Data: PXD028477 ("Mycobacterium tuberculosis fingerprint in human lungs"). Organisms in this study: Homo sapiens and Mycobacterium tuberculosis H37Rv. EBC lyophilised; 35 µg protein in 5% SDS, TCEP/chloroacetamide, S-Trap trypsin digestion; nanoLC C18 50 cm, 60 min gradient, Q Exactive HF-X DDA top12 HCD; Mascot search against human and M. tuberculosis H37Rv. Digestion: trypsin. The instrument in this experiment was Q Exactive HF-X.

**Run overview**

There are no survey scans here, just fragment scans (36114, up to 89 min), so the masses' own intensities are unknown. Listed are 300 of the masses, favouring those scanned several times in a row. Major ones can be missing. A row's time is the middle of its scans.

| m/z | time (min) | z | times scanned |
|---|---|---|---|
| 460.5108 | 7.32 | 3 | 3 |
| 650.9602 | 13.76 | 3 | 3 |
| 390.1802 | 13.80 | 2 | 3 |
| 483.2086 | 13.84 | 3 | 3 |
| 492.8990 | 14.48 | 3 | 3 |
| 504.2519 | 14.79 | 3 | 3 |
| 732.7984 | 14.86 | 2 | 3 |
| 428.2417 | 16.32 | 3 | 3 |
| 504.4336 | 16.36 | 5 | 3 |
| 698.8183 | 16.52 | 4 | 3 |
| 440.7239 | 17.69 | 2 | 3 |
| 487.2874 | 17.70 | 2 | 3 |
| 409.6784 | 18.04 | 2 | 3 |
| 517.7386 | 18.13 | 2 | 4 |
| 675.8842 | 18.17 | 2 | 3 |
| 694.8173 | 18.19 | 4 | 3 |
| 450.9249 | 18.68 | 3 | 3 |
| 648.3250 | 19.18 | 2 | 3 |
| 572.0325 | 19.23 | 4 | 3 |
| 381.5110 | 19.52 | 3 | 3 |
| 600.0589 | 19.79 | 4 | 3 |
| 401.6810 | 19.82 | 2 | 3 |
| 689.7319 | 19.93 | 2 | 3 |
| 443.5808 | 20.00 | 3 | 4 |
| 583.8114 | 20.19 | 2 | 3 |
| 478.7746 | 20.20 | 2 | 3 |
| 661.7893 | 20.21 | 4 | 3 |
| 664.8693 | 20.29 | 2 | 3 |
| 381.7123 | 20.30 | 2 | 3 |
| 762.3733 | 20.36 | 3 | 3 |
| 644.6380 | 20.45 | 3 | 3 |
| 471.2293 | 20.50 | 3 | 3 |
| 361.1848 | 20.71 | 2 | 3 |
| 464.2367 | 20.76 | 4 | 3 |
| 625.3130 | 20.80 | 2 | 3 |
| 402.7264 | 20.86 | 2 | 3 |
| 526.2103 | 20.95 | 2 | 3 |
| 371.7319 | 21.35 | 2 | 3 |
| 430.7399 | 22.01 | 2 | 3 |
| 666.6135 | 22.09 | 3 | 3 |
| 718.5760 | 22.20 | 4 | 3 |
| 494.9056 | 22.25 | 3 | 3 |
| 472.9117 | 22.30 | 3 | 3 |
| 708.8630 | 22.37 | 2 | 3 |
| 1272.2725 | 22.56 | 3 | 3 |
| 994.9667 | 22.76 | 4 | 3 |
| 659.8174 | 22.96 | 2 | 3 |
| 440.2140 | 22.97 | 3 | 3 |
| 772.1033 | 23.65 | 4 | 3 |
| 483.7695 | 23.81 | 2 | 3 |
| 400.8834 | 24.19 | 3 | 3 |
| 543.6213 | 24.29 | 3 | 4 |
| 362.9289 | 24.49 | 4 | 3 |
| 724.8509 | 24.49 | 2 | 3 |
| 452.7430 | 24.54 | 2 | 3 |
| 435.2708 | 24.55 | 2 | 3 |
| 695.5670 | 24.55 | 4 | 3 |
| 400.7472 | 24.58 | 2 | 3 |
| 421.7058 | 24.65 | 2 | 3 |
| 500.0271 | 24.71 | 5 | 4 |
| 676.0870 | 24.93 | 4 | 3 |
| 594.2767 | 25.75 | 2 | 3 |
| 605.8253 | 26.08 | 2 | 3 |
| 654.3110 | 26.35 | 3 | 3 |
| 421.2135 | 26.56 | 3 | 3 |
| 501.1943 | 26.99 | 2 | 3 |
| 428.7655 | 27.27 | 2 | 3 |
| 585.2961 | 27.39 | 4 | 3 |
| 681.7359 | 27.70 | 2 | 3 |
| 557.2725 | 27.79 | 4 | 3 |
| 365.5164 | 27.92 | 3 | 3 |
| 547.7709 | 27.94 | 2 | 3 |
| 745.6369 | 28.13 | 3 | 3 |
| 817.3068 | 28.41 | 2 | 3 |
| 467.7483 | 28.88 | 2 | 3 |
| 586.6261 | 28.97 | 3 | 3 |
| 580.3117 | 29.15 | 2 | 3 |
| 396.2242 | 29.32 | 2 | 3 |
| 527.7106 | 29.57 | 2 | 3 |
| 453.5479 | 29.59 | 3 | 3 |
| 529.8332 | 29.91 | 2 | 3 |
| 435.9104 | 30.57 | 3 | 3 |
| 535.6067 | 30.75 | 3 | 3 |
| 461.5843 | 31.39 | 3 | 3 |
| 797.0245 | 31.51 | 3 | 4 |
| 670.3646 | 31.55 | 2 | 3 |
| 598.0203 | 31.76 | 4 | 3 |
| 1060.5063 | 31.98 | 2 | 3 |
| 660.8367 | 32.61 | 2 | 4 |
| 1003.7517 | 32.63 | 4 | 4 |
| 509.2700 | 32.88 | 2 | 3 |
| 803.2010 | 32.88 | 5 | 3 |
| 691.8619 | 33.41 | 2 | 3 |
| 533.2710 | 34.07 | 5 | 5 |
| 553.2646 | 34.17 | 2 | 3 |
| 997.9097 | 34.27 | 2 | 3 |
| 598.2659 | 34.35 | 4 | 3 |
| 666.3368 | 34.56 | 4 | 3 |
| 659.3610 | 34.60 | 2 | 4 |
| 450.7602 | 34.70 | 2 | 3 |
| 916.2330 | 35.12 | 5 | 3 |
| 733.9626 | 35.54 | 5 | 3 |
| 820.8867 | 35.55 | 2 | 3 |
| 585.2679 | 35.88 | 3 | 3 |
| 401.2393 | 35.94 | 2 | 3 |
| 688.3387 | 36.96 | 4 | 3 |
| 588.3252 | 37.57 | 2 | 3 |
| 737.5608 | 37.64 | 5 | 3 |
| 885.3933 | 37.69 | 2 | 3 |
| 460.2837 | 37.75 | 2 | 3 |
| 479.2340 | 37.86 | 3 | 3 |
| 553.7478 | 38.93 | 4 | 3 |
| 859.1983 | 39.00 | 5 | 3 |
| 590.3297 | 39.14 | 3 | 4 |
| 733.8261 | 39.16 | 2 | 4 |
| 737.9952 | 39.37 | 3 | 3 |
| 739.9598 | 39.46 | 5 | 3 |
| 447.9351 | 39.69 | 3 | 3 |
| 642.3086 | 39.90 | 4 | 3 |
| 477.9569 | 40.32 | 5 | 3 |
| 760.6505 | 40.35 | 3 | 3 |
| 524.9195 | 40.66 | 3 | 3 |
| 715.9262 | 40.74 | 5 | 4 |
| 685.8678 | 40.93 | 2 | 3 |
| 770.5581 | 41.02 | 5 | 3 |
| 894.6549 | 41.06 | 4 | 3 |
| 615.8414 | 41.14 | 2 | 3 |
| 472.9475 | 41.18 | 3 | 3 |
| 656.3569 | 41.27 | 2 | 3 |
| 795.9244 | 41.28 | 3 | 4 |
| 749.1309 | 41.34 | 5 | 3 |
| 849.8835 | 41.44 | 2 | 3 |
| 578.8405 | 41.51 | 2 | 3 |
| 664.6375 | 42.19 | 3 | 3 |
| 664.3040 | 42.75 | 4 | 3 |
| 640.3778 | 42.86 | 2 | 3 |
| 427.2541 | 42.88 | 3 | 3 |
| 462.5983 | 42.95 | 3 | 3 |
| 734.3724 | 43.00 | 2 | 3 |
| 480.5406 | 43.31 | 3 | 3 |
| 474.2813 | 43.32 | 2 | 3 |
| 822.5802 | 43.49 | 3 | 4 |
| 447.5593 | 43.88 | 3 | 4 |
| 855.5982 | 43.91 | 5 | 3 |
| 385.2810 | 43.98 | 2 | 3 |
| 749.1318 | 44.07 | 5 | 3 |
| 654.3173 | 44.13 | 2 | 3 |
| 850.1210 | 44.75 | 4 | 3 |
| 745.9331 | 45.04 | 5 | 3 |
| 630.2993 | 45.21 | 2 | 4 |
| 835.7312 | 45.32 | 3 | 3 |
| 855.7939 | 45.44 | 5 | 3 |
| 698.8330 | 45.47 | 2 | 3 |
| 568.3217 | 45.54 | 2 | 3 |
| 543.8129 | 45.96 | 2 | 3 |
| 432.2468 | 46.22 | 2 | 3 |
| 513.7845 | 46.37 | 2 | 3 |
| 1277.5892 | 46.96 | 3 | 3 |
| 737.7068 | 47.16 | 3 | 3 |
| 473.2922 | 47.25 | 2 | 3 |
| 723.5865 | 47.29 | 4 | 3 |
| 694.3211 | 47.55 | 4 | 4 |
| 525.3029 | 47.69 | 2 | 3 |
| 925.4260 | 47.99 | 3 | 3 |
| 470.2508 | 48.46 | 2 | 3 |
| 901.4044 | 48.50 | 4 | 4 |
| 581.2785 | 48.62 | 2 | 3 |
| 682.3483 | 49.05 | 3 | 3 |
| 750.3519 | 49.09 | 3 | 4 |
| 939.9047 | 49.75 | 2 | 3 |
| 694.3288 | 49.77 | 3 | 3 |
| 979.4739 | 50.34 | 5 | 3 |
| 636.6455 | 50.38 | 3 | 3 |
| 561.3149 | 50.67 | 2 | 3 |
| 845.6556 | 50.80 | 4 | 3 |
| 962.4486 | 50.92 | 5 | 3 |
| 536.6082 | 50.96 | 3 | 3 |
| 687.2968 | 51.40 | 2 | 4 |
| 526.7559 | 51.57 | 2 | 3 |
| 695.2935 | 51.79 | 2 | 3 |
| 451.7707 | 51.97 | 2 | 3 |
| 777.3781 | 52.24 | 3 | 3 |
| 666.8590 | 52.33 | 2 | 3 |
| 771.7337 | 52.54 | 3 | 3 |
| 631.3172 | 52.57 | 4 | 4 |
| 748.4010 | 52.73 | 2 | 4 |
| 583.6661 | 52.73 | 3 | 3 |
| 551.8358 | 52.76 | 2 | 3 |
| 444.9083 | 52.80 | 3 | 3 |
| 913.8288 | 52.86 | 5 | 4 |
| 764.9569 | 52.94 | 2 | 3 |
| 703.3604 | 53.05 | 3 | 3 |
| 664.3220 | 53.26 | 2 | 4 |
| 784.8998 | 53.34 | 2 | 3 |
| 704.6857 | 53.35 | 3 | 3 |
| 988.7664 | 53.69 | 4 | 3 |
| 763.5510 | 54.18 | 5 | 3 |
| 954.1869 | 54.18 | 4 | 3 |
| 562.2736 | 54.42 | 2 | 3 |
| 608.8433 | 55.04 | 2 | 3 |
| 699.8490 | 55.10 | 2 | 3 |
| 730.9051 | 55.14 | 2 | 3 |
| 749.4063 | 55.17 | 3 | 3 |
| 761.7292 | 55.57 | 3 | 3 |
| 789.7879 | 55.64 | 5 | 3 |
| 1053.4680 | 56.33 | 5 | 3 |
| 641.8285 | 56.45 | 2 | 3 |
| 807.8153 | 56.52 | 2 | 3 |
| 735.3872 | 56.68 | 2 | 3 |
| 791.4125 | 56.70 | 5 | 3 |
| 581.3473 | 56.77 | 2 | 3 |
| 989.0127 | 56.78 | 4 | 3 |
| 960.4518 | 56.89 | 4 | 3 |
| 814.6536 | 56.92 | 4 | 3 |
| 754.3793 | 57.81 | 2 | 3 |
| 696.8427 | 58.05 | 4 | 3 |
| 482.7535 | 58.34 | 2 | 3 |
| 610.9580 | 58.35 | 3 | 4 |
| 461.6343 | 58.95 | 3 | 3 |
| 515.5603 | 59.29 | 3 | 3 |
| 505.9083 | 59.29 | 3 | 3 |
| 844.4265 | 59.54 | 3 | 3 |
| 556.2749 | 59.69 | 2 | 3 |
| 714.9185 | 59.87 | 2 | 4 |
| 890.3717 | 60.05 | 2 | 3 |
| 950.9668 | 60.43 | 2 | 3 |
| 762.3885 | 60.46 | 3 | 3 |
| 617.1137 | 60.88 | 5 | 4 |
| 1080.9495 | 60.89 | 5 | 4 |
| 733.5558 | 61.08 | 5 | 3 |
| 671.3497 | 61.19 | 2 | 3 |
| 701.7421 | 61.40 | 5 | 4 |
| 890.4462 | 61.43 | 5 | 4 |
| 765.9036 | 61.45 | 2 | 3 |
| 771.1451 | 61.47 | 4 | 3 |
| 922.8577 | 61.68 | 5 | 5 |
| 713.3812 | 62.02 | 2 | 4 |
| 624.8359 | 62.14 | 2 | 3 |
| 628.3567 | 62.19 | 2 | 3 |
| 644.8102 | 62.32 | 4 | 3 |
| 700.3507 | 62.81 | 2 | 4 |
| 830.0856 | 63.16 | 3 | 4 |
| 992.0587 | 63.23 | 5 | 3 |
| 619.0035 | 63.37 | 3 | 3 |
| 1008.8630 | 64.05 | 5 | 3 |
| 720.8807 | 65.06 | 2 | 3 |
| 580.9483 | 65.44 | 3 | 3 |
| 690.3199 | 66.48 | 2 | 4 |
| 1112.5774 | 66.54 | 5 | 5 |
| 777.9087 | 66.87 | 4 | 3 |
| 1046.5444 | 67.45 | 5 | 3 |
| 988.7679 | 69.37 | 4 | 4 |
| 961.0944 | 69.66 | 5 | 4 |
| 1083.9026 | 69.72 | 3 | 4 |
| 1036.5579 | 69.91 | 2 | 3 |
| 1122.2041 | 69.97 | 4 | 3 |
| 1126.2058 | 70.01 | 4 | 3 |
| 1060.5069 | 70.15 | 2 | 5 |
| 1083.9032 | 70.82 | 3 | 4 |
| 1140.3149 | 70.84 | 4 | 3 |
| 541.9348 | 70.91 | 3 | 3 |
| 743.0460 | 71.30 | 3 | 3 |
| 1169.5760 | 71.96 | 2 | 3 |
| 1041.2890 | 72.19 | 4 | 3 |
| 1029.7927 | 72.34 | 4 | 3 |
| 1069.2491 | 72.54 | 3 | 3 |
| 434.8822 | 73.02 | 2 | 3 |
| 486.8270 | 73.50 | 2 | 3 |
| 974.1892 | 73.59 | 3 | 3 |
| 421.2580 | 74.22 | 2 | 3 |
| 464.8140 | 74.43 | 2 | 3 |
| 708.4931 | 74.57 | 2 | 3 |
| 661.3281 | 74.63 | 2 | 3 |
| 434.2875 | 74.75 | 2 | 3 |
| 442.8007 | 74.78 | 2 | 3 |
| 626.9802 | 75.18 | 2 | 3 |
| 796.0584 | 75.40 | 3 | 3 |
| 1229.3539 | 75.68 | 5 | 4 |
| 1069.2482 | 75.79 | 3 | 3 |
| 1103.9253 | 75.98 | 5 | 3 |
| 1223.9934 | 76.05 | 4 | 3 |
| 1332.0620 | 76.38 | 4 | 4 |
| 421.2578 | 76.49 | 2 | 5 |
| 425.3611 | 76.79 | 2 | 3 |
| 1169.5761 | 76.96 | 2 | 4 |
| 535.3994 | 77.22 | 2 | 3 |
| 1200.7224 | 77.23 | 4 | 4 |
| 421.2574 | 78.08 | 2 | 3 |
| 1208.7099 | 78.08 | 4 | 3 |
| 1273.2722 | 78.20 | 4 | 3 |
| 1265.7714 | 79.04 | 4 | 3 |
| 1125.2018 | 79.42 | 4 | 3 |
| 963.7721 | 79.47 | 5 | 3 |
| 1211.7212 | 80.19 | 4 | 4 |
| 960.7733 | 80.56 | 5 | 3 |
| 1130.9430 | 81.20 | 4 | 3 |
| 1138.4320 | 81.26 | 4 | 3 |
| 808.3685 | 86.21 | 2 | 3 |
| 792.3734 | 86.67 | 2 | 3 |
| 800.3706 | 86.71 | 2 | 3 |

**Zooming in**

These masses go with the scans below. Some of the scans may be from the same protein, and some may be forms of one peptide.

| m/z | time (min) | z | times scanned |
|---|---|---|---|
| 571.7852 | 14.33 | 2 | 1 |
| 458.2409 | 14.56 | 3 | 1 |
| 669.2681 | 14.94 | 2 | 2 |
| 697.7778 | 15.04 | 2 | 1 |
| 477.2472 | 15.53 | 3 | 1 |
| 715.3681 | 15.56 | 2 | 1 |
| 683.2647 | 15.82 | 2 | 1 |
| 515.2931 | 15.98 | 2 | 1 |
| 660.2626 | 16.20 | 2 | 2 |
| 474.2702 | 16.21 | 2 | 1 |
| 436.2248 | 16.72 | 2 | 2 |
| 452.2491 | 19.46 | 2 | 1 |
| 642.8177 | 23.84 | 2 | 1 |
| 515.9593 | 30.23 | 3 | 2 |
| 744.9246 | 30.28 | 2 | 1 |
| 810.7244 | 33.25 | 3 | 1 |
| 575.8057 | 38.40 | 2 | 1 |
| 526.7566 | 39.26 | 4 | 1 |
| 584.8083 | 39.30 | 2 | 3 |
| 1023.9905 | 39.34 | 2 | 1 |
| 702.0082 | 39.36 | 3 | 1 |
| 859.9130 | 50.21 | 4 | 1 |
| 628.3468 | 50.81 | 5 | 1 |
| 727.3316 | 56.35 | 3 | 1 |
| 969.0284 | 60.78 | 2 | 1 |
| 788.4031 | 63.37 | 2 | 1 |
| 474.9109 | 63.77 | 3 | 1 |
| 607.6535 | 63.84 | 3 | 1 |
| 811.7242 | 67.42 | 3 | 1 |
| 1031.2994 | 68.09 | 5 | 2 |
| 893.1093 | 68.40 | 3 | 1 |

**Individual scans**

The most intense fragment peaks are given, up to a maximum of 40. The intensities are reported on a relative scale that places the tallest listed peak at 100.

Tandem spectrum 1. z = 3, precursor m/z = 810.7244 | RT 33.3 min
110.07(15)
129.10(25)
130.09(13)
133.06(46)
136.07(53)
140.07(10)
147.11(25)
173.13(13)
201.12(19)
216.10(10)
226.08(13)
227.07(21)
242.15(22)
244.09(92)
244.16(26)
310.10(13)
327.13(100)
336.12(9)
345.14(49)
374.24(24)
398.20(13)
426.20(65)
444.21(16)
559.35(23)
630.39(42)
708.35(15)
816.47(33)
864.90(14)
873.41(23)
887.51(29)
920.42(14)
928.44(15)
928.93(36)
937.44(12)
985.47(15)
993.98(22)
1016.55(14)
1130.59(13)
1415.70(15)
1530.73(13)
Explained peaks: {"y1": 147.11, "y3": 374.24, "y4": 559.35, "y5": 630.39, "y6": 816.47, "y7": 887.51, "y8": 1016.55, "y9": 1130.59, "y12": 1415.70, "y12^2+": 708.35, "y13": 1530.73, "y15^2+": 873.41, "y16^2+": 937.44, "y17^2+": 993.98, "b2": 244.09, "b3": 345.14, "b4": 444.21, "y1-H2O": 129.10, "y1-NH3": 130.09, "y15-NH3^2+": 864.90, "y16-H2O^2+": 928.44, "y16-NH3^2+": 928.93, "y17-NH3^2+": 985.47, "b2-H2O": 226.08, "b2-NH3": 227.07, "b3-H2O": 327.13, "b4-H2O": 426.20, "a2": 216.10, "int. TV-CO": 173.13, "int. TV": 201.12, "int. IQ": 242.15}
Ranked matches:
- DQTVIQNTDGNNNEAWAK(+57.02)NLK [0.90]

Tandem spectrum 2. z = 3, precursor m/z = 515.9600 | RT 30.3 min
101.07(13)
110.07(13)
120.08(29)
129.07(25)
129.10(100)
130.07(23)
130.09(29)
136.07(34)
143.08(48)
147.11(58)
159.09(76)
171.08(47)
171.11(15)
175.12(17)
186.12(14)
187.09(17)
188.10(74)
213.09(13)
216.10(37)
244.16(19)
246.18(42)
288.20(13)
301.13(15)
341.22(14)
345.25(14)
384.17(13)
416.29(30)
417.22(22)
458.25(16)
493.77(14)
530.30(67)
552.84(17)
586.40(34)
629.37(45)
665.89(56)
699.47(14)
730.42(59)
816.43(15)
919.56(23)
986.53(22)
Explained peaks: {"y1": 147.11, "y2": 246.18, "y3": 345.25, "y4": 416.29, "y6": 586.40, "y7": 699.47, "y9": 919.56, "y10^2+": 552.84, "y12^2+": 665.89, "b2": 216.10, "y1-H2O": 129.10, "y1-NH3": 130.09, "a2": 188.10, "int. AVAV": 341.22, "Y immonium": 136.07}
Ranked matches:
- NTPEK(+57.02)GYLAVAVVK [0.75]
- other [0.25]

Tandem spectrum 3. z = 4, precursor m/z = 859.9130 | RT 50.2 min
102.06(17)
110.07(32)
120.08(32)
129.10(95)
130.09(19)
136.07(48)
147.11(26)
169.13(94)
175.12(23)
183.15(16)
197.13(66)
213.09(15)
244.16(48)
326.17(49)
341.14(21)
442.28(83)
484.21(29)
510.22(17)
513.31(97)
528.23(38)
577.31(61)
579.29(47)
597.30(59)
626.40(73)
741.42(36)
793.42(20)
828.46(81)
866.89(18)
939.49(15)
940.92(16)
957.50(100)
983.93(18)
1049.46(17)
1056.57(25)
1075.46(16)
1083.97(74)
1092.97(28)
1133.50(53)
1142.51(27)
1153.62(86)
Explained peaks: {"y1": 175.12, "y4": 442.28, "y5": 513.31, "y6": 626.40, "y7": 741.42, "y8": 828.46, "y9": 957.50, "y10": 1056.57, "y11": 1153.62, "y11^2+": 577.31, "b5": 484.21, "b6": 597.30, "b8": 793.42, "b16^2+": 866.89, "b18^2+": 983.93, "b19^2+": 1049.46, "b20^2+": 1092.97, "b21^2+": 1142.51, "y9-H2O": 939.49, "b6-H2O": 579.29, "b20-H2O^2+": 1083.97, "b21-H2O^2+": 1133.50, "int. PV-CO": 169.13, "int. PV": 197.13, "int. PVE": 326.17, "int. PVESD": 528.23, "E immonium": 102.06, "H immonium": 110.07, "F immonium": 120.08}
Ranked matches:
- SGTHTLPVEQGDMQGH(+57.02)FSMSVPVESDIAPVAR [0.50]
- SGTHTLPVE(+57.02)QGDMQGHFSMSVPVESDIAPVAR [0.10]
- SGTHTLPVEQGDM(+57.02)QGHFSMSVPVESDIAPVAR [0.05]
- SGTHTLPVEQGD(+57.02)MQGHFSMSVPVESDIAPVAR [0.05]
- other [0.30]
These differ only in where the modification sits.

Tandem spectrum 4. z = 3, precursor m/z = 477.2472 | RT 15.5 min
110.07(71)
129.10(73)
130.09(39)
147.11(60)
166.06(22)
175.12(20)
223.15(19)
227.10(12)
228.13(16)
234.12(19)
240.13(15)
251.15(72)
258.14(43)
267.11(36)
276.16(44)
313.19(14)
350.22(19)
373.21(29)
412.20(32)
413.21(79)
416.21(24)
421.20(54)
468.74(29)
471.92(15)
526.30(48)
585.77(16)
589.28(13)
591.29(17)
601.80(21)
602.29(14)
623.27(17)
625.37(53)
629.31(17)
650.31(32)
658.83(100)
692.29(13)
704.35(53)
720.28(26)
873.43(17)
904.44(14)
Explained peaks: {"y1": 147.11, "y2": 276.16, "y10^2+": 601.80, "b2": 228.13, "b4": 413.21, "b5": 526.30, "b6": 625.37, "y1-H2O": 129.10, "y1-NH3": 130.09, "y2-H2O": 258.14}
Ranked matches:
- QVNAIVDEVE(+57.02)EK [0.15]
- QVNAIVDE(+57.02)VEEK [0.15]
- QVNAIVD(+57.02)EVEEK [0.10]
- other [0.60]
These differ only in where the modification sits.

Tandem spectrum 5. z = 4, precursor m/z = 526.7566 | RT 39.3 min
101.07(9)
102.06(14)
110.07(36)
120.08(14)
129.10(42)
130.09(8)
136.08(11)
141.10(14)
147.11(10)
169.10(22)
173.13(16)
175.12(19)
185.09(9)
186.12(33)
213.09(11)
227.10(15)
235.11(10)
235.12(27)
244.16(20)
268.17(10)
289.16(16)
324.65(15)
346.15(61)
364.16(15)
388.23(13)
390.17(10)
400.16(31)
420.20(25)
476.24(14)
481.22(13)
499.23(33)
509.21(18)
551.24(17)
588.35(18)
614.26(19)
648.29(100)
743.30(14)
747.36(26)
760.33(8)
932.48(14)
Explained peaks: {"y1": 175.12, "y2": 289.16, "y3": 420.20, "y4": 551.24, "y5": 648.29, "y5^2+": 324.65, "y6": 747.36, "y7": 932.48, "b3": 400.16, "b4": 499.23, "b5": 614.26, "b6": 743.30, "b4-H2O": 481.22, "a2": 235.11, "Q immonium": 101.07, "E immonium": 102.06, "H immonium": 110.07, "F immonium": 120.08}
Ranked matches:
- DFHVDEQTTVK(+57.02)VPMMNR [0.90]

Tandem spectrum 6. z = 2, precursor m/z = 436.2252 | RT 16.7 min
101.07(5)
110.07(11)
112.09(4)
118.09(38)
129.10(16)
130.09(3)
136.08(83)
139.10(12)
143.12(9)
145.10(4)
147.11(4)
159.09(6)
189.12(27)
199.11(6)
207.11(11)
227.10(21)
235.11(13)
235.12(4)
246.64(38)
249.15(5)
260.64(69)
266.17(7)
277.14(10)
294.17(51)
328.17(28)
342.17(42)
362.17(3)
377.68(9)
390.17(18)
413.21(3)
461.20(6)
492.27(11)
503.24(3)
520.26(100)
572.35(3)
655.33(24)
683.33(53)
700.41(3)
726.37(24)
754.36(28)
Explained peaks: {"y1": 118.09, "y2": 189.12, "b2": 294.17, "b4": 520.26, "b4^2+": 260.64, "b5": 683.33, "b5^2+": 342.17, "b6": 754.36, "b6^2+": 377.68, "b2-NH3": 277.14, "b4-NH3": 503.24, "a2": 266.17, "a4": 492.27, "a5": 655.33, "a6": 726.37, "int. PE-CO": 199.11, "int. YA-CO": 207.11, "int. PE": 227.10, "int. YA": 235.11, "int. HP": 235.12, "int. PEY": 390.17, "int. PEYA": 461.20, "H immonium": 110.07, "R-NH3 immonium": 112.09, "Y immonium": 136.08}
Ranked matches:
- RHPEYAV [0.90]

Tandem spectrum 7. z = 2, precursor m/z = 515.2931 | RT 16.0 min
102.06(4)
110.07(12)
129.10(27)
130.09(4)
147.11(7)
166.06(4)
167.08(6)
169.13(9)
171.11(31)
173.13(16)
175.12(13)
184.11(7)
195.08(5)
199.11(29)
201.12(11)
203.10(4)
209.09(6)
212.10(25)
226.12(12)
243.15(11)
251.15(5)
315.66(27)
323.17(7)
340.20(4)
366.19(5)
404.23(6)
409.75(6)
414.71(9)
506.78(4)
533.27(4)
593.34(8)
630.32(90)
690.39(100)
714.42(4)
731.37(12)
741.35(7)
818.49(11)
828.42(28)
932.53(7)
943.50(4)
Explained peaks: {"y1": 175.12, "y6": 690.39, "y7": 818.49, "y7^2+": 409.75, "y8": 932.53, "b2": 212.10, "b3": 340.20, "b6": 593.34, "b2-NH3": 195.08, "b3-NH3": 323.17, "a2": 184.11, "precursor-NH3^2+": 506.78}
Ranked matches:
- PNKPGVYVR [0.99]

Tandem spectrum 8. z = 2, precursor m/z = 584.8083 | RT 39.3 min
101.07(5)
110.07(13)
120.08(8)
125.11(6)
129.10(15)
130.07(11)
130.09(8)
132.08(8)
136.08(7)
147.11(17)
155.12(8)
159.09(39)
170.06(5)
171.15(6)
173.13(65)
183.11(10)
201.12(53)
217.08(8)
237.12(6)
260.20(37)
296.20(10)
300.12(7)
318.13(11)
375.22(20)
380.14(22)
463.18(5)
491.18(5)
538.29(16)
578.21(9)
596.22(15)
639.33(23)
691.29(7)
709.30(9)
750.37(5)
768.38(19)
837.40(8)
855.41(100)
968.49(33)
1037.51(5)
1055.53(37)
Explained peaks: {"y1": 147.11, "y2": 260.20, "y3": 375.22, "y4": 538.29, "y5": 639.33, "y6": 768.38, "y7": 855.41, "y8": 968.49, "y9": 1055.53, "b2": 201.12, "y1-H2O": 129.10, "y1-NH3": 130.09, "y6-H2O": 750.37, "y7-H2O": 837.40, "y9-H2O": 1037.51, "b2-H2O": 183.11, "b3-H2O": 296.20, "a2": 173.13, "int. SE": 217.08, "int. SET-H2O": 300.12, "int. SET": 318.13, "int. TYD": 380.14, "Y immonium": 136.08}
Ranked matches:
- LSISETYDLK [0.99]

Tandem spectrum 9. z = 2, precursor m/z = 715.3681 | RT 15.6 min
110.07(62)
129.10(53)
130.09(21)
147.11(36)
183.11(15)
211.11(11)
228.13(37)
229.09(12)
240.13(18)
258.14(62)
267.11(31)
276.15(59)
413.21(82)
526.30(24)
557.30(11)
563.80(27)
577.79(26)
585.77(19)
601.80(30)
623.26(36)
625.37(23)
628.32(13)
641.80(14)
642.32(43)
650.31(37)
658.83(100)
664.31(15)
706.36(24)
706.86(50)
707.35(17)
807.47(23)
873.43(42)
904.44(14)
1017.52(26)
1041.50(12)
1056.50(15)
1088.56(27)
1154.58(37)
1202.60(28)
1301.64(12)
Explained peaks: {"y1": 147.11, "y2": 276.15, "y7": 904.44, "y8": 1017.52, "y9": 1088.56, "y10": 1202.60, "y10^2+": 601.80, "y11": 1301.64, "b2": 228.13, "b4": 413.21, "b5": 526.30, "b6": 625.37, "b10": 1154.58, "y1-H2O": 129.10, "y1-NH3": 130.09, "y2-H2O": 258.14, "y11-H2O^2+": 642.32, "b2-NH3": 211.11, "precursor-H2O^2+": 706.36, "precursor-NH3^2+": 706.86}
Ranked matches:
- QVNAIVDEVE(+57.02)EK [0.15]
- QVNAIVDE(+57.02)VEEK [0.15]
- QVNAIVD(+57.02)EVEEK [0.10]
- other [0.60]
These differ only in where the modification sits.

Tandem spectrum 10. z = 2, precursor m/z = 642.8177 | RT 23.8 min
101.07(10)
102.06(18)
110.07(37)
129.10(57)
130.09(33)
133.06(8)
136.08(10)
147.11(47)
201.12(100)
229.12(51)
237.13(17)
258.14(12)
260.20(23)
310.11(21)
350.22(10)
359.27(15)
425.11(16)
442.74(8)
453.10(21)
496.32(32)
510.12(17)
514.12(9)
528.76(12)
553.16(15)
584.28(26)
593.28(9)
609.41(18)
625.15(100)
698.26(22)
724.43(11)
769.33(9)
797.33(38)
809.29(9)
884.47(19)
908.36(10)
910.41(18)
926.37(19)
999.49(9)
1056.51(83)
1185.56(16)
Explained peaks: {"y1": 147.11, "y2": 260.20, "y3": 359.27, "y4": 496.32, "y5": 609.41, "y6": 724.43, "y7": 884.47, "y7^2+": 442.74, "y8": 999.49, "y9": 1056.51, "y9^2+": 528.76, "y10": 1185.56, "y10^2+": 593.28, "b2": 229.12, "b8": 926.37, "y1-H2O": 129.10, "y1-NH3": 130.09, "y10-H2O^2+": 584.28, "b8-H2O": 908.36, "a2": 201.12, "a3": 258.14, "int. HV": 237.13, "int. IHV": 350.22, "E immonium": 102.06, "H immonium": 110.07}
Ranked matches:
- VEGDC(+57.02)DIHVLK [0.99]

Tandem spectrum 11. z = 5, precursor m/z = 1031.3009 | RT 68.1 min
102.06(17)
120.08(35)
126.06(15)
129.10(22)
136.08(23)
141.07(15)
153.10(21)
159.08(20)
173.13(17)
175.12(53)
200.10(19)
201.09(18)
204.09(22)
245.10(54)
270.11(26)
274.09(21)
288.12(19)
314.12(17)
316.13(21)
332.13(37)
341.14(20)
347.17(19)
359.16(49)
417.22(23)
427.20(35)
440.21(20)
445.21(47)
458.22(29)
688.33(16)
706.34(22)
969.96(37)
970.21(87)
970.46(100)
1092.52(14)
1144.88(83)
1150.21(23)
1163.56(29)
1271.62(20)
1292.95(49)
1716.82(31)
Explained peaks: no ion series assigned
Ranked matches: none found

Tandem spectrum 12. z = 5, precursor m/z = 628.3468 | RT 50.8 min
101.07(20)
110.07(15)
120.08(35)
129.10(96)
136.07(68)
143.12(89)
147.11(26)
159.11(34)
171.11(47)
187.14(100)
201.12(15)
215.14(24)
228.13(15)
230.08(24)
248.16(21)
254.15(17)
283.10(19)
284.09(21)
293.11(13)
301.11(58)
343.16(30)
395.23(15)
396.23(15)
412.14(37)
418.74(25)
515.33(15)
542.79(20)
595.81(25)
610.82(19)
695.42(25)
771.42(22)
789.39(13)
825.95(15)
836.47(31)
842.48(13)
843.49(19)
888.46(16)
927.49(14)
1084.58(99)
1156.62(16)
Explained peaks: {"y1": 147.11, "y2": 248.16, "y7": 789.39, "y8": 888.46, "y10": 1084.58, "y10^2+": 542.79, "y15^2+": 825.95, "y21^2+": 1156.62, "y21^3+": 771.42, "b2": 171.11, "y1-H2O": 129.10, "b3-H2O": 254.15, "a2": 143.12, "int. TL-CO": 187.14, "int. VT": 201.12, "int. TL": 215.14, "int. NL": 228.13, "int. DGG": 230.08, "int. YE": 293.11, "int. LDGG": 343.16, "H immonium": 110.07, "F immonium": 120.08, "Y immonium": 136.07}
Ranked matches:
- AVTLDGGLVYEAGLKPNNLKPVVAEFHGTK [0.90]

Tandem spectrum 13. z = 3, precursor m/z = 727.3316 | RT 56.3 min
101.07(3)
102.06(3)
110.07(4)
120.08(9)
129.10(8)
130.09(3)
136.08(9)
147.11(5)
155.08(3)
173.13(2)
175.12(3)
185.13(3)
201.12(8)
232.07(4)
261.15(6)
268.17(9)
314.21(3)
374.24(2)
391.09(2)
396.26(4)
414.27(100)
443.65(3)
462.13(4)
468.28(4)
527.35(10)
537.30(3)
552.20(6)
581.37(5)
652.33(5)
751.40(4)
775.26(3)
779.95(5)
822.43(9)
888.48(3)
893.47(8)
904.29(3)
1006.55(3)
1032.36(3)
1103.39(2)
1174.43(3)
Explained peaks: {"y1": 147.11, "y2": 261.15, "y3": 374.24, "y4": 537.30, "y5": 652.33, "y6": 751.40, "y7": 822.43, "y8": 893.47, "y9": 1006.55, "b2": 232.07, "b4": 462.13, "b7": 775.26, "b8": 904.29, "b9": 1032.36, "b10": 1103.39, "b11": 1174.43, "y1-H2O": 129.10, "y1-NH3": 130.09, "int. C(+57.02)DD": 391.09, "Q immonium": 101.07, "E immonium": 102.06, "Y immonium": 136.08}
Ranked matches:
- AC(+57.02)DDPDTEQAALAAVDYINK [0.99]

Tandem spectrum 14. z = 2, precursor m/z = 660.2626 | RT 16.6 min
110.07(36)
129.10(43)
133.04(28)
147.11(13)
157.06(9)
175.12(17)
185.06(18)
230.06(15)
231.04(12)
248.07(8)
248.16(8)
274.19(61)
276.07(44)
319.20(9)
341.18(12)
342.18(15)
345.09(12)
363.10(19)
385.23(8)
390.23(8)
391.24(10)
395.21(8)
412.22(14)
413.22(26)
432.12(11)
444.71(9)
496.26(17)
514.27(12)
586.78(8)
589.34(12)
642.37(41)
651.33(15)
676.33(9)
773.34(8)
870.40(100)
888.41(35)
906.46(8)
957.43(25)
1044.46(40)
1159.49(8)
Explained peaks: no ion series assigned
Ranked matches: none found

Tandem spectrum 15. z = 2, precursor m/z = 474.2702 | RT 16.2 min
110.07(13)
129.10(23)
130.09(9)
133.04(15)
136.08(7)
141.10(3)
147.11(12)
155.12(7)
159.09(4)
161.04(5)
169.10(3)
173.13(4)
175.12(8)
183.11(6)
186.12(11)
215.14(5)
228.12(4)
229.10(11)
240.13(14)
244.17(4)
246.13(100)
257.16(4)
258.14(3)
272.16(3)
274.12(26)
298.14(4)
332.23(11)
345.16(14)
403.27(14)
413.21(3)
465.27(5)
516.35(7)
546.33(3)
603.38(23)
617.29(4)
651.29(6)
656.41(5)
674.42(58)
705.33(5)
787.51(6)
Explained peaks: {"y1": 147.11, "y2": 332.23, "y3": 403.27, "y4": 516.35, "y5": 603.38, "y6": 674.42, "y7": 787.51, "b2": 274.12, "b3": 345.16, "y1-H2O": 129.10, "y1-NH3": 130.09, "y6-H2O": 656.41, "a1": 133.04, "a2": 246.13, "precursor-H2O^2+": 465.27, "int. AK(+57.02)": 257.16, "int. LAS": 272.16}
Ranked matches:
- C(+57.02)LASIAK(+57.02)K [0.90]

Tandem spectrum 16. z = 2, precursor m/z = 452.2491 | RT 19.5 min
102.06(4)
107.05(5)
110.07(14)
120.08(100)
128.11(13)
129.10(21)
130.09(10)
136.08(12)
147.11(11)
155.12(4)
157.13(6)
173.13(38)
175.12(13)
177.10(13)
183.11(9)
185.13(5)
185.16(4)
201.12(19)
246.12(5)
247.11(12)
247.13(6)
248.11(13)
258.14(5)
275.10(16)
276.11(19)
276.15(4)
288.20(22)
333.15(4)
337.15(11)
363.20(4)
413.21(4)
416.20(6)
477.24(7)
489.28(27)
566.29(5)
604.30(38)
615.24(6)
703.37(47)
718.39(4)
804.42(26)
Explained peaks: {"y1": 175.12, "y2": 288.20, "y4": 489.28, "y5": 604.30, "y6": 703.37, "y7": 804.42, "b2": 201.12, "b2-H2O": 183.11, "a2": 173.13}
Ranked matches:
- VTVDSNLR [0.99]

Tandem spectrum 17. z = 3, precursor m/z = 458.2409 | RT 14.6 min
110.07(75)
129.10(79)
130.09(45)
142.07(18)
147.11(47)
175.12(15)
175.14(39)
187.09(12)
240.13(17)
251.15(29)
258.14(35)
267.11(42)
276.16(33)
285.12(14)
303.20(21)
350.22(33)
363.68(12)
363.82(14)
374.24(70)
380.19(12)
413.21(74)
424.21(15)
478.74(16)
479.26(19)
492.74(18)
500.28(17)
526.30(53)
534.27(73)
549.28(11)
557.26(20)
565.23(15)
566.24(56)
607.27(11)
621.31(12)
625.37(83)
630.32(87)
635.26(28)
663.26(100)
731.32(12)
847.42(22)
Explained peaks: {"y1": 147.11, "y2": 276.16, "y7": 847.42, "y7^2+": 424.21, "b4": 413.21, "b5": 526.30, "b6": 625.37, "y1-H2O": 129.10, "y1-NH3": 130.09, "y2-H2O": 258.14}
Ranked matches:
- QVNAIVDEVEEK [0.65]
- other [0.35]

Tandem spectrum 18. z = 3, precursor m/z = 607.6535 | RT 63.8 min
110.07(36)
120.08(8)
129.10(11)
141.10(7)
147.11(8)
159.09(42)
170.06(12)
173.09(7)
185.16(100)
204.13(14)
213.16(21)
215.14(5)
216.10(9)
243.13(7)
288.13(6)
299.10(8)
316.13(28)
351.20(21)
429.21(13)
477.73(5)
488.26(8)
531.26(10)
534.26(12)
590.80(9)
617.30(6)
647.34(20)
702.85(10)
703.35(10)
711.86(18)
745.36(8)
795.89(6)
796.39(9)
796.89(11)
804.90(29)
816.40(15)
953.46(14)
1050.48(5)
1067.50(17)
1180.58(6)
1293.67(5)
Explained peaks: {"y1": 147.11, "y2": 204.13, "y3": 351.20, "y4": 488.26, "y5": 617.30, "y6": 745.36, "y7": 816.40, "y8": 953.46, "y9": 1067.50, "y9^2+": 534.26, "y10": 1180.58, "y10^2+": 590.80, "y11": 1293.67, "y11^2+": 647.34, "y12^2+": 711.86, "y13^2+": 804.90, "b2": 213.16, "y1-H2O": 129.10, "y9-NH3": 1050.48, "y12-H2O^2+": 702.85, "y12-NH3^2+": 703.35, "y13-H2O^2+": 795.89, "y13-NH3^2+": 796.39, "a2": 185.16, "int. EL-CO": 215.14, "int. EL": 243.13, "int. WE-CO": 288.13, "int. WE": 316.13, "int. IWE": 429.21, "H immonium": 110.07, "F immonium": 120.08, "W immonium": 159.09, "y13-NH3^2+ isotope": 796.89}
Ranked matches:
- VIWELLNHAQEHFGK [0.99]

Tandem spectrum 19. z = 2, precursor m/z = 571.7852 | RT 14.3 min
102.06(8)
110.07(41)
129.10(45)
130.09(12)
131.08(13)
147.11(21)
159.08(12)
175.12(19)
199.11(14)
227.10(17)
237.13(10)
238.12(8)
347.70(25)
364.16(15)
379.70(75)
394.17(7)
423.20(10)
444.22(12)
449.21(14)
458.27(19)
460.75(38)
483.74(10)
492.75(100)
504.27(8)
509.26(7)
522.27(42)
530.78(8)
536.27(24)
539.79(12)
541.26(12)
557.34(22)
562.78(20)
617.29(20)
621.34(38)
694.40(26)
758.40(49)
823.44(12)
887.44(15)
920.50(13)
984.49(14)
Explained peaks: {"y1": 175.12, "y3": 423.20, "y4": 522.27, "y5": 621.34, "y6": 758.40, "y6^2+": 379.70, "y7": 887.44, "y7^2+": 444.22, "y8": 984.49, "y8^2+": 492.75, "y9^2+": 536.27, "b2": 159.08, "y4-CH4SO": 458.27, "y5-CH4SO": 557.34, "y6-CH4SO": 694.40, "y6-CH4SO^2+": 347.70, "y7-CH4SO": 823.44, "y8-CH4SO": 920.50, "y8-CH4SO^2+": 460.75, "y8-H2O^2+": 483.74, "y9-CH4SO^2+": 504.27, "b3-H2O": 238.12, "a2": 131.08, "precursor-CH4SO^2+": 539.79, "precursor-H2O^2+": 562.78, "int. PE-CO": 199.11, "int. PE": 227.10, "int. HV": 237.13, "int. PEH": 364.16, "E immonium": 102.06, "H immonium": 110.07}
Ranked matches:
- ASPEHVVM(+15.99)TR [0.99]

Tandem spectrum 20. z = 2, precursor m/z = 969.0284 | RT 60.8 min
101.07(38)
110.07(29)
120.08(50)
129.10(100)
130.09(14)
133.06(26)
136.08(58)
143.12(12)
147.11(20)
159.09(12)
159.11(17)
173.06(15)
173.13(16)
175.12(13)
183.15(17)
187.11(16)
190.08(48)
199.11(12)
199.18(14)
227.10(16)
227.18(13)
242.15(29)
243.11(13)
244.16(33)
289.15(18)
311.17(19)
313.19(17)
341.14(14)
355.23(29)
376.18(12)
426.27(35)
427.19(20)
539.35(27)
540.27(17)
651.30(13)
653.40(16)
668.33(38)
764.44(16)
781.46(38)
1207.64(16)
Explained peaks: no ion series assigned
Ranked matches: unidentified

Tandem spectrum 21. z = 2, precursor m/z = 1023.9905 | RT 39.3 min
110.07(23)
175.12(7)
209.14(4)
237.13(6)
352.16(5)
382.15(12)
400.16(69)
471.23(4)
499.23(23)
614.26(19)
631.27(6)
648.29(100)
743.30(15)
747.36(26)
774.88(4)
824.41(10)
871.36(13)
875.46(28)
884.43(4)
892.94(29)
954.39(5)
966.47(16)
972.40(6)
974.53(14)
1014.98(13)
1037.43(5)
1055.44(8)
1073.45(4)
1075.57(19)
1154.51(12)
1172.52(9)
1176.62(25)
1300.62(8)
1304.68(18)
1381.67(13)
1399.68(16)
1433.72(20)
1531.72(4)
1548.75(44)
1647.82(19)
Compared with scan 5, the neutral mass is about 57.03 Da lighter. The peaks in common include that scan's b3, b4, b5, b6, y1, y5 and y6. Shifted by that mass: that scan's y7 to 875.46.
Explained peaks: {"y1": 175.12, "y5": 648.29, "y6": 747.36, "y7": 875.46, "y8": 974.53, "y9": 1075.57, "y10": 1176.62, "y11": 1304.68, "y12": 1433.72, "y13": 1548.75, "y13^2+": 774.88, "y14": 1647.82, "y14^2+": 824.41, "y15^2+": 892.94, "y16^2+": 966.47, "b3": 400.16, "b4": 499.23, "b5": 614.26, "b6": 743.30, "b7": 871.36, "b8": 972.40, "b9": 1073.45, "b10": 1172.52, "b11": 1300.62, "b12": 1399.68, "y5-NH3": 631.27, "y13-NH3": 1531.72, "y15-NH3^2+": 884.43, "b3-H2O": 382.15, "b8-H2O": 954.39, "b9-H2O": 1055.44, "b10-H2O": 1154.51, "b12-H2O": 1381.67, "a4": 471.23, "precursor-H2O^2+": 1014.98, "int. HV-CO": 209.14, "int. HV": 237.13, "int. HVD": 352.16, "H immonium": 110.07}
Ranked matches:
- DFHVDEQTTVKVPMMNR [0.99]

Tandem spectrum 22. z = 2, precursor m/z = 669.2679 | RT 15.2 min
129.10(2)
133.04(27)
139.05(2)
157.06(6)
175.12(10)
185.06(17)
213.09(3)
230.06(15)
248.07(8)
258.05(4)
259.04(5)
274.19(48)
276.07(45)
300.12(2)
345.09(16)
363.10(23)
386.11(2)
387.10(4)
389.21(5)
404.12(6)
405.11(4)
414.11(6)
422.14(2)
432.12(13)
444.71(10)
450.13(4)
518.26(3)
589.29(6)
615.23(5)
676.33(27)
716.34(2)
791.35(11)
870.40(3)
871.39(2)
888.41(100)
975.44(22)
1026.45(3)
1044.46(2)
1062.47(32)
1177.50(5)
Explained peaks: {"y1": 175.12, "y2": 274.19, "y3": 389.21, "y4": 518.26, "y5": 589.29, "y6": 676.33, "y7": 791.35, "y8": 888.41, "y8^2+": 444.71, "y9": 975.44, "y10": 1062.47, "y11": 1177.50, "b2": 276.07, "b3": 363.10, "b4": 450.13, "y8-H2O": 870.40, "y8-NH3": 871.39, "y10-H2O": 1044.46, "b2-H2O": 258.05, "b3-H2O": 345.09, "b4-H2O": 432.12, "a1": 133.04, "a2": 248.07, "a4": 422.14, "int. PD": 213.09, "int. SPD": 300.12, "int. PDSAED": 615.23}
Ranked matches:
- C(+57.02)DSSPDSAEDVR [0.99]

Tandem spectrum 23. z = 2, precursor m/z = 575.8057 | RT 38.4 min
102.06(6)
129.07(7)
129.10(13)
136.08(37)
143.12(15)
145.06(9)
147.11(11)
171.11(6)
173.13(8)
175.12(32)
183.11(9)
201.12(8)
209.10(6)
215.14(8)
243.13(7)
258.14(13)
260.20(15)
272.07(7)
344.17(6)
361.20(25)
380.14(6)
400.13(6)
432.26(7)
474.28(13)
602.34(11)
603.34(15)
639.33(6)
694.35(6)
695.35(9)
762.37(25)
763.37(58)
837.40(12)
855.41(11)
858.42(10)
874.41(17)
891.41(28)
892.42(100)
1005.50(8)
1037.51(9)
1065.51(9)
Explained peaks: {"y1": 147.11, "y2": 260.20, "y5": 639.33, "y7": 837.40, "y9": 1037.51, "b2": 201.12, "b8": 891.41, "y1-H2O": 129.10, "b2-H2O": 183.11, "a2": 173.13, "int. TYD": 380.14, "E immonium": 102.06, "Y immonium": 136.08}
Ranked matches:
- LSIS(-18.01)ETYDLK [0.35]
- LSISE(-18.01)TYDLK [0.25]
- LS(-18.01)ISETYDLK [0.20]
- other [0.20]
These differ only in where the modification sits.

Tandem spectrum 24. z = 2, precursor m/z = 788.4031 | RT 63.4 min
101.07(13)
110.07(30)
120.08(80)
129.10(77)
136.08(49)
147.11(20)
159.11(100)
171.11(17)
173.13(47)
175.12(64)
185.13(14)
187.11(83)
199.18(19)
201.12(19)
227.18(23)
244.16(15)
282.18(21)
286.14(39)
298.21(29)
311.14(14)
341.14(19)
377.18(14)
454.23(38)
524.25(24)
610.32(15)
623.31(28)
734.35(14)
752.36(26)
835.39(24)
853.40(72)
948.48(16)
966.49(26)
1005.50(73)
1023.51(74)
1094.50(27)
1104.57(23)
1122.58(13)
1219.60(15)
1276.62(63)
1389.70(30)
Explained peaks: {"y1": 175.12, "y3": 377.18, "y4": 524.25, "y5": 623.31, "y6": 752.36, "y7": 853.40, "y8": 966.49, "y9": 1023.51, "y10": 1122.58, "y11": 1219.60, "y12": 1276.62, "y13": 1389.70, "b2": 187.11, "b5": 454.23, "b7": 610.32, "y6-H2O": 734.35, "y7-H2O": 835.39, "y8-H2O": 948.48, "y9-H2O": 1005.50, "y10-H2O": 1104.57, "b3-H2O": 282.18, "a2": 159.11, "int. LG": 171.11, "int. GD(-18.01)VG": 311.14, "F immonium": 120.08}
Ranked matches:
- SVLGD(-18.01)VGITEVFSDR [0.90]

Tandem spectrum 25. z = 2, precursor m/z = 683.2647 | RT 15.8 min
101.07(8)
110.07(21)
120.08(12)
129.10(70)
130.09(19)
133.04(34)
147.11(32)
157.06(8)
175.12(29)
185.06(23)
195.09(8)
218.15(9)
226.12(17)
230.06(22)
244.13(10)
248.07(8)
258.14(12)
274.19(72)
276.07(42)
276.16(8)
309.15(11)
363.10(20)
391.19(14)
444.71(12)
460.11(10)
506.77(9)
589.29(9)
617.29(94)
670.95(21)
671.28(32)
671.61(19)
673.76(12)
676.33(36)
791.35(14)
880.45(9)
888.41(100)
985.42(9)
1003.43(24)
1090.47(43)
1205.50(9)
Relative to scan 22, the neutral mass is about 27.99 Da heavier. Shared peaks include that scan's b3, y1, y2, y5, y6, y7, y8 and y8^2+. Moved by the same mass: that scan's y9 to 1003.43, y10 to 1090.47, y11 to 1205.50.
Explained peaks: {"y1": 175.12, "y2": 274.19, "y5": 589.29, "y6": 676.33, "y7": 791.35, "y8": 888.41, "y8^2+": 444.71, "y9": 1003.43, "y10": 1090.47, "y11": 1205.50, "b2": 276.07, "b3": 363.10, "y9-H2O": 985.42, "b4-H2O": 460.11, "a1": 133.04, "a2": 248.07}
Ranked matches:
- C(+57.02)DSS(+27.99)PDSAEDVR [0.90]

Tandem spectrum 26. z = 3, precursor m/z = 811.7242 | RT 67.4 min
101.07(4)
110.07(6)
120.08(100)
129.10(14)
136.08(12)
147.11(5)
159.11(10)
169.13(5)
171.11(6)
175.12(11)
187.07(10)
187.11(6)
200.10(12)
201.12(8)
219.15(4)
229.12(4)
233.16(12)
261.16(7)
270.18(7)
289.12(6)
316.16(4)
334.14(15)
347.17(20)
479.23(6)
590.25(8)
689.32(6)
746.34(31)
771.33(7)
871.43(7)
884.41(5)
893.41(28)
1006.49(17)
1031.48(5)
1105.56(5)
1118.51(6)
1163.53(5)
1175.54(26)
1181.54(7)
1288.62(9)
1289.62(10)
Explained peaks: {"y1": 175.12, "y3": 347.17, "y5": 590.25, "y6": 689.32, "y7": 746.34, "y8": 893.41, "y9": 1006.49, "y10": 1105.56, "b2": 261.16, "b11": 1181.54, "b11-H2O": 1163.53, "a2": 233.16, "int. GE": 187.07, "Q immonium": 101.07, "F immonium": 120.08, "Y immonium": 136.08}
Ranked matches:
- FLYGEQVDGTAFVIFGVQDGDR [0.90]

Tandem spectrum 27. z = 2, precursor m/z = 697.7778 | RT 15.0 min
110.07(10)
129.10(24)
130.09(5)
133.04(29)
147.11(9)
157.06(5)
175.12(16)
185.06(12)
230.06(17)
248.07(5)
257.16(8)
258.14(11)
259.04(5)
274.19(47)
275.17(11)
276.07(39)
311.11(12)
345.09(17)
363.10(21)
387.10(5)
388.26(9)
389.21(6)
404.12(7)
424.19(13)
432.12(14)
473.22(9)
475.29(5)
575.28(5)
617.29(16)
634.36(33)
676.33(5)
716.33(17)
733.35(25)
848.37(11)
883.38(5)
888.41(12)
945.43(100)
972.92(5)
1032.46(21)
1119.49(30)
Compared with scan 22, the neutral mass is about 57.02 Da heavier. Shared peaks include scan 22's b2, b3, y1, y2 and y3. Moved by the same mass, divided by the ion's charge: scan 22's y4 to 575.28, y6 to 733.35, y7 to 848.37, y8 to 945.43, y8^2+ to 473.22.
Explained peaks: {"y1": 175.12, "y2": 274.19, "y3": 389.21, "y4": 575.28, "y6": 733.35, "y7": 848.37, "y8": 945.43, "y8^2+": 473.22, "y9": 1032.46, "y10": 1119.49, "b2": 276.07, "b3": 363.10, "y2-NH3": 257.16, "b3-H2O": 345.09, "b4-H2O": 432.12, "a1": 133.04, "a2": 248.07}
Ranked matches:
- C(+57.02)DSSPDSAE(+57.02)DVR [0.70]
- other [0.30]

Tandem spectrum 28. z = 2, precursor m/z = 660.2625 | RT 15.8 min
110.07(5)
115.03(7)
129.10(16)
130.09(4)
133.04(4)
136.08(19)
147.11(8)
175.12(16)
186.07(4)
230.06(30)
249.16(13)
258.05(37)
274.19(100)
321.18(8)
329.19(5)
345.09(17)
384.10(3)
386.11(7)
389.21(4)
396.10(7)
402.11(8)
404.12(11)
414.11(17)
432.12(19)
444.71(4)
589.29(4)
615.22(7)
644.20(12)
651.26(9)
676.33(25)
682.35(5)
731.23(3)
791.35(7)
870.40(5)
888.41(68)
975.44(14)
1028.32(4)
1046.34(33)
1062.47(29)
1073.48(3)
Against scan 22, the neutral mass is about 18.01 Da lighter. Recurring here: scan 22's y3, y5, y6, y7, y8, y8^2+, y9 and y10. Shifted by that mass: that scan's b2 to 258.05, b3 to 345.09, b4 to 432.12.
Explained peaks: {"y1": 175.12, "y2": 274.19, "y3": 389.21, "y5": 589.29, "y6": 676.33, "y7": 791.35, "y8": 888.41, "y8^2+": 444.71, "y9": 975.44, "y10": 1062.47, "b2": 258.05, "b3": 345.09, "b4": 432.12, "b6": 644.20, "b7": 731.23, "b10": 1046.34, "y8-H2O": 870.40, "b4-H2O": 414.11, "b10-H2O": 1028.32, "a1": 133.04, "a2": 230.06, "a4": 404.12, "precursor-H2O^2+": 651.26, "int. PDSAED": 615.22}
Ranked matches:
- C(+57.02)D(-18.01)SSPDSAEDVR [0.90]

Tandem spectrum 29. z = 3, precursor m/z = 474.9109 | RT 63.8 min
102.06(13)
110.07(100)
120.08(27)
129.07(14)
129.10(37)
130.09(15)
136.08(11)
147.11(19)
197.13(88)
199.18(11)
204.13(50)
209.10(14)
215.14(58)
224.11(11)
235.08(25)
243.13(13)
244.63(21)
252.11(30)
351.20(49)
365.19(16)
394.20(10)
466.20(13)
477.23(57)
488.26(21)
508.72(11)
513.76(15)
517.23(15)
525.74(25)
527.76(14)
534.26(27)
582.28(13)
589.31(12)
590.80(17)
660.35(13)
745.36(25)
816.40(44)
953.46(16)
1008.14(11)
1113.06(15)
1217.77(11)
Relative to scan 18, this peptide measures about 398.23 Da lighter. The peaks in common include that scan's y2, y3, y4, y6, y7, y8, y9^2+ and y10^2+.
Explained peaks: {"y1": 147.11, "y2": 204.13, "y3": 351.20, "y4": 488.26, "y4^2+": 244.63, "y6": 745.36, "y7": 816.40, "y8": 953.46, "y8^2+": 477.23, "y9^2+": 534.26, "y10^2+": 590.80, "y10^3+": 394.20, "b2": 243.13, "y1-H2O": 129.10, "y1-NH3": 130.09, "y9-NH3^2+": 525.74, "y10-NH3^2+": 582.28, "b5-H2O": 589.31, "b6-H2O": 660.35, "b9-H2O^2+": 527.76, "a1": 102.06, "a2": 215.14, "int. HA": 209.10, "int. NH-CO": 224.11, "int. NH": 252.11, "int. LNH": 365.19, "int. HAQE": 466.20, "H immonium": 110.07, "F immonium": 120.08}
Ranked matches:
- ELLNHAQEHFGK [0.99]

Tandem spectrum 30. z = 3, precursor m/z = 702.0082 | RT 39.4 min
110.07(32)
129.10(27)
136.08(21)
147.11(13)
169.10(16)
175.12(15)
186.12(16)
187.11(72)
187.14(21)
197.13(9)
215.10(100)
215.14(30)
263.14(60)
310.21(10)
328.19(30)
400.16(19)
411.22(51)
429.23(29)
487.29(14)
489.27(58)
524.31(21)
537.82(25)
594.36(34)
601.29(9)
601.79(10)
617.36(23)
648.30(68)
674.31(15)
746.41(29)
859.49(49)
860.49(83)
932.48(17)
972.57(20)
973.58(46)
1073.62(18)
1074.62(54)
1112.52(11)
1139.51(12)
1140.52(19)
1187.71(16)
Explained peaks: {"y1": 175.12, "y5": 648.30, "y7": 932.48, "b3": 400.16, "H immonium": 110.07}
Ranked matches:
- DFHVDEQTTVK(+57.02)VPMMNR [0.40]
- other [0.60]

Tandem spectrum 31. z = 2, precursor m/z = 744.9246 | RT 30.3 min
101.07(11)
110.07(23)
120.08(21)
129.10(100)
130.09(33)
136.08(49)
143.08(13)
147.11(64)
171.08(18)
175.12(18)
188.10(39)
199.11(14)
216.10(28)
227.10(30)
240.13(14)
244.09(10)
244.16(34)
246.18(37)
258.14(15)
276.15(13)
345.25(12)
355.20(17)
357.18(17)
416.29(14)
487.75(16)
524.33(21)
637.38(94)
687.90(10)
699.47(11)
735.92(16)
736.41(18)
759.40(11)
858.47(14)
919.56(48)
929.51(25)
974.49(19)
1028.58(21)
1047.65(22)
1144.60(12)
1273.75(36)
Explained peaks: {"y1": 147.11, "y2": 246.18, "y3": 345.25, "y4": 416.29, "y7": 699.47, "y9": 919.56, "y10": 1047.65, "y10^2+": 524.33, "y12": 1273.75, "y12^2+": 637.38, "y13^2+": 687.90, "b2": 216.10, "b9": 974.49, "b9^2+": 487.75, "b11": 1144.60, "y1-H2O": 129.10, "y1-NH3": 130.09, "a2": 188.10, "precursor-H2O^2+": 735.92, "precursor-NH3^2+": 736.41, "int. TP": 199.11, "int. PE": 227.10, "int. EK-H2O": 240.13, "int. EK": 258.14, "int. PEK": 355.20, "Y immonium": 136.08}
Ranked matches:
- NTPEKGYLAVAVVK [0.99]

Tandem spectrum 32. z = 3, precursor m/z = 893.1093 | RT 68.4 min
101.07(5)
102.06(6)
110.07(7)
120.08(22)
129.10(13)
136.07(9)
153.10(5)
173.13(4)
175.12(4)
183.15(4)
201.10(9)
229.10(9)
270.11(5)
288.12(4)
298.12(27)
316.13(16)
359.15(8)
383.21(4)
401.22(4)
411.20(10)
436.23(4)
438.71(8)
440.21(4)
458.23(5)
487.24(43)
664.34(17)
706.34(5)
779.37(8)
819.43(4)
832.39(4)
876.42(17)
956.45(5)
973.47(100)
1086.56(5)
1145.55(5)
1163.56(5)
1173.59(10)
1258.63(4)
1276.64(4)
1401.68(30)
Explained peaks: {"y1": 175.12, "y3": 436.23, "y5": 664.34, "y6": 779.37, "y7": 876.42, "y7^2+": 438.71, "y8": 973.47, "y8^2+": 487.24, "y9": 1086.56, "y10": 1173.59, "y12": 1401.68, "b3": 288.12, "b4": 359.15, "b5": 458.23, "b12": 1163.56, "b13": 1276.64, "y8-NH3": 956.45, "b3-H2O": 270.11, "b5-H2O": 440.21, "b9-H2O": 832.39, "b12-H2O": 1145.55, "b13-H2O": 1258.63, "int. PM-CO": 201.10, "int. PM": 229.10, "int. PMS-H2O": 298.12, "int. PMS": 316.13, "E immonium": 102.06, "F immonium": 120.08}
Ranked matches:
- GTEAVGSTFLEAIPMSLPPDVEFNR [0.99]

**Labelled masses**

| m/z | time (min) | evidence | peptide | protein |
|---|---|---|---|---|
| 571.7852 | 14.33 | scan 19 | ASPEHVVM(+15.99)TR | - |
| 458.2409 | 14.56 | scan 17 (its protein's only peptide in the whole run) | QVNAIVDEVEEK (uncertain) | rsfS, if the peptide is right (rests on one peptide) |
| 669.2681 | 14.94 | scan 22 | C(+57.02)DSSPDSAEDVR | - |
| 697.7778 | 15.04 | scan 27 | C(+57.02)DSSPDSAE(+57.02)DVR (uncertain) | - |
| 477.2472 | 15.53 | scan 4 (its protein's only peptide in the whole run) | QVNAIVDEVE(+57.02)EK (only a guess) | rsfS, if the peptide is right (rests on one peptide) |
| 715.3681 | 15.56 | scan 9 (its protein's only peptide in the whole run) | QVNAIVDEVE(+57.02)EK (only a guess) | rsfS, if the peptide is right (rests on one peptide) |
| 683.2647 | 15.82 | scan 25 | C(+57.02)DSS(+27.99)PDSAEDVR | - |
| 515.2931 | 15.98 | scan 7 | PNKPGVYVR | - |
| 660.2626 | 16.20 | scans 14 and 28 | C(+57.02)D(-18.01)SSPDSAEDVR | - |
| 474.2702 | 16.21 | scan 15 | C(+57.02)LASIAK(+57.02)K | - |
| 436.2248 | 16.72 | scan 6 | RHPEYAV | - |
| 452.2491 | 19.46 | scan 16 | VTVDSNLR | - |
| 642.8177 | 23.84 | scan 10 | VEGDC(+57.02)DIHVLK | - |
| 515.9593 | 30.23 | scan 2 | NTPEK(+57.02)GYLAVAVVK (uncertain) | - |
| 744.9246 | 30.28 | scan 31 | NTPEKGYLAVAVVK | - |
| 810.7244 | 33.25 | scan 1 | DQTVIQNTDGNNNEAWAK(+57.02)NLK | - |
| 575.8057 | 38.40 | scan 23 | LSIS(-18.01)ETYDLK (only a guess) | - |
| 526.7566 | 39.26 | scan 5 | DFHVDEQTTVK(+57.02)VPMMNR | - |
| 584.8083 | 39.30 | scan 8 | LSISETYDLK | - |
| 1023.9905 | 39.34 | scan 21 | DFHVDEQTTVKVPMMNR | - |
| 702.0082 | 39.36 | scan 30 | DFHVDEQTTVK(+57.02)VPMMNR (only a guess) | - |
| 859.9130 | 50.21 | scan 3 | SGTHTLPVEQGDMQGH(+57.02)FSMSVPVESDIAPVAR (uncertain) | - |
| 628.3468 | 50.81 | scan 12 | AVTLDGGLVYEAGLKPNNLKPVVAEFHGTK | - |
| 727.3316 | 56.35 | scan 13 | AC(+57.02)DDPDTEQAALAAVDYINK | - |
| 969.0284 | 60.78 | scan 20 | no label | - |
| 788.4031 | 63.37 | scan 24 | SVLGD(-18.01)VGITEVFSDR | - |
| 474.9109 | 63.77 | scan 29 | ELLNHAQEHFGK | - |
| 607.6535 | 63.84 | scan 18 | VIWELLNHAQEHFGK | - |
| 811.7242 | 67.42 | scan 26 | FLYGEQVDGTAFVIFGVQDGDR | - |
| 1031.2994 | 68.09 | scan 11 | no label | - |
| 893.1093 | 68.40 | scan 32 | GTEAVGSTFLEAIPMSLPPDVEFNR | - |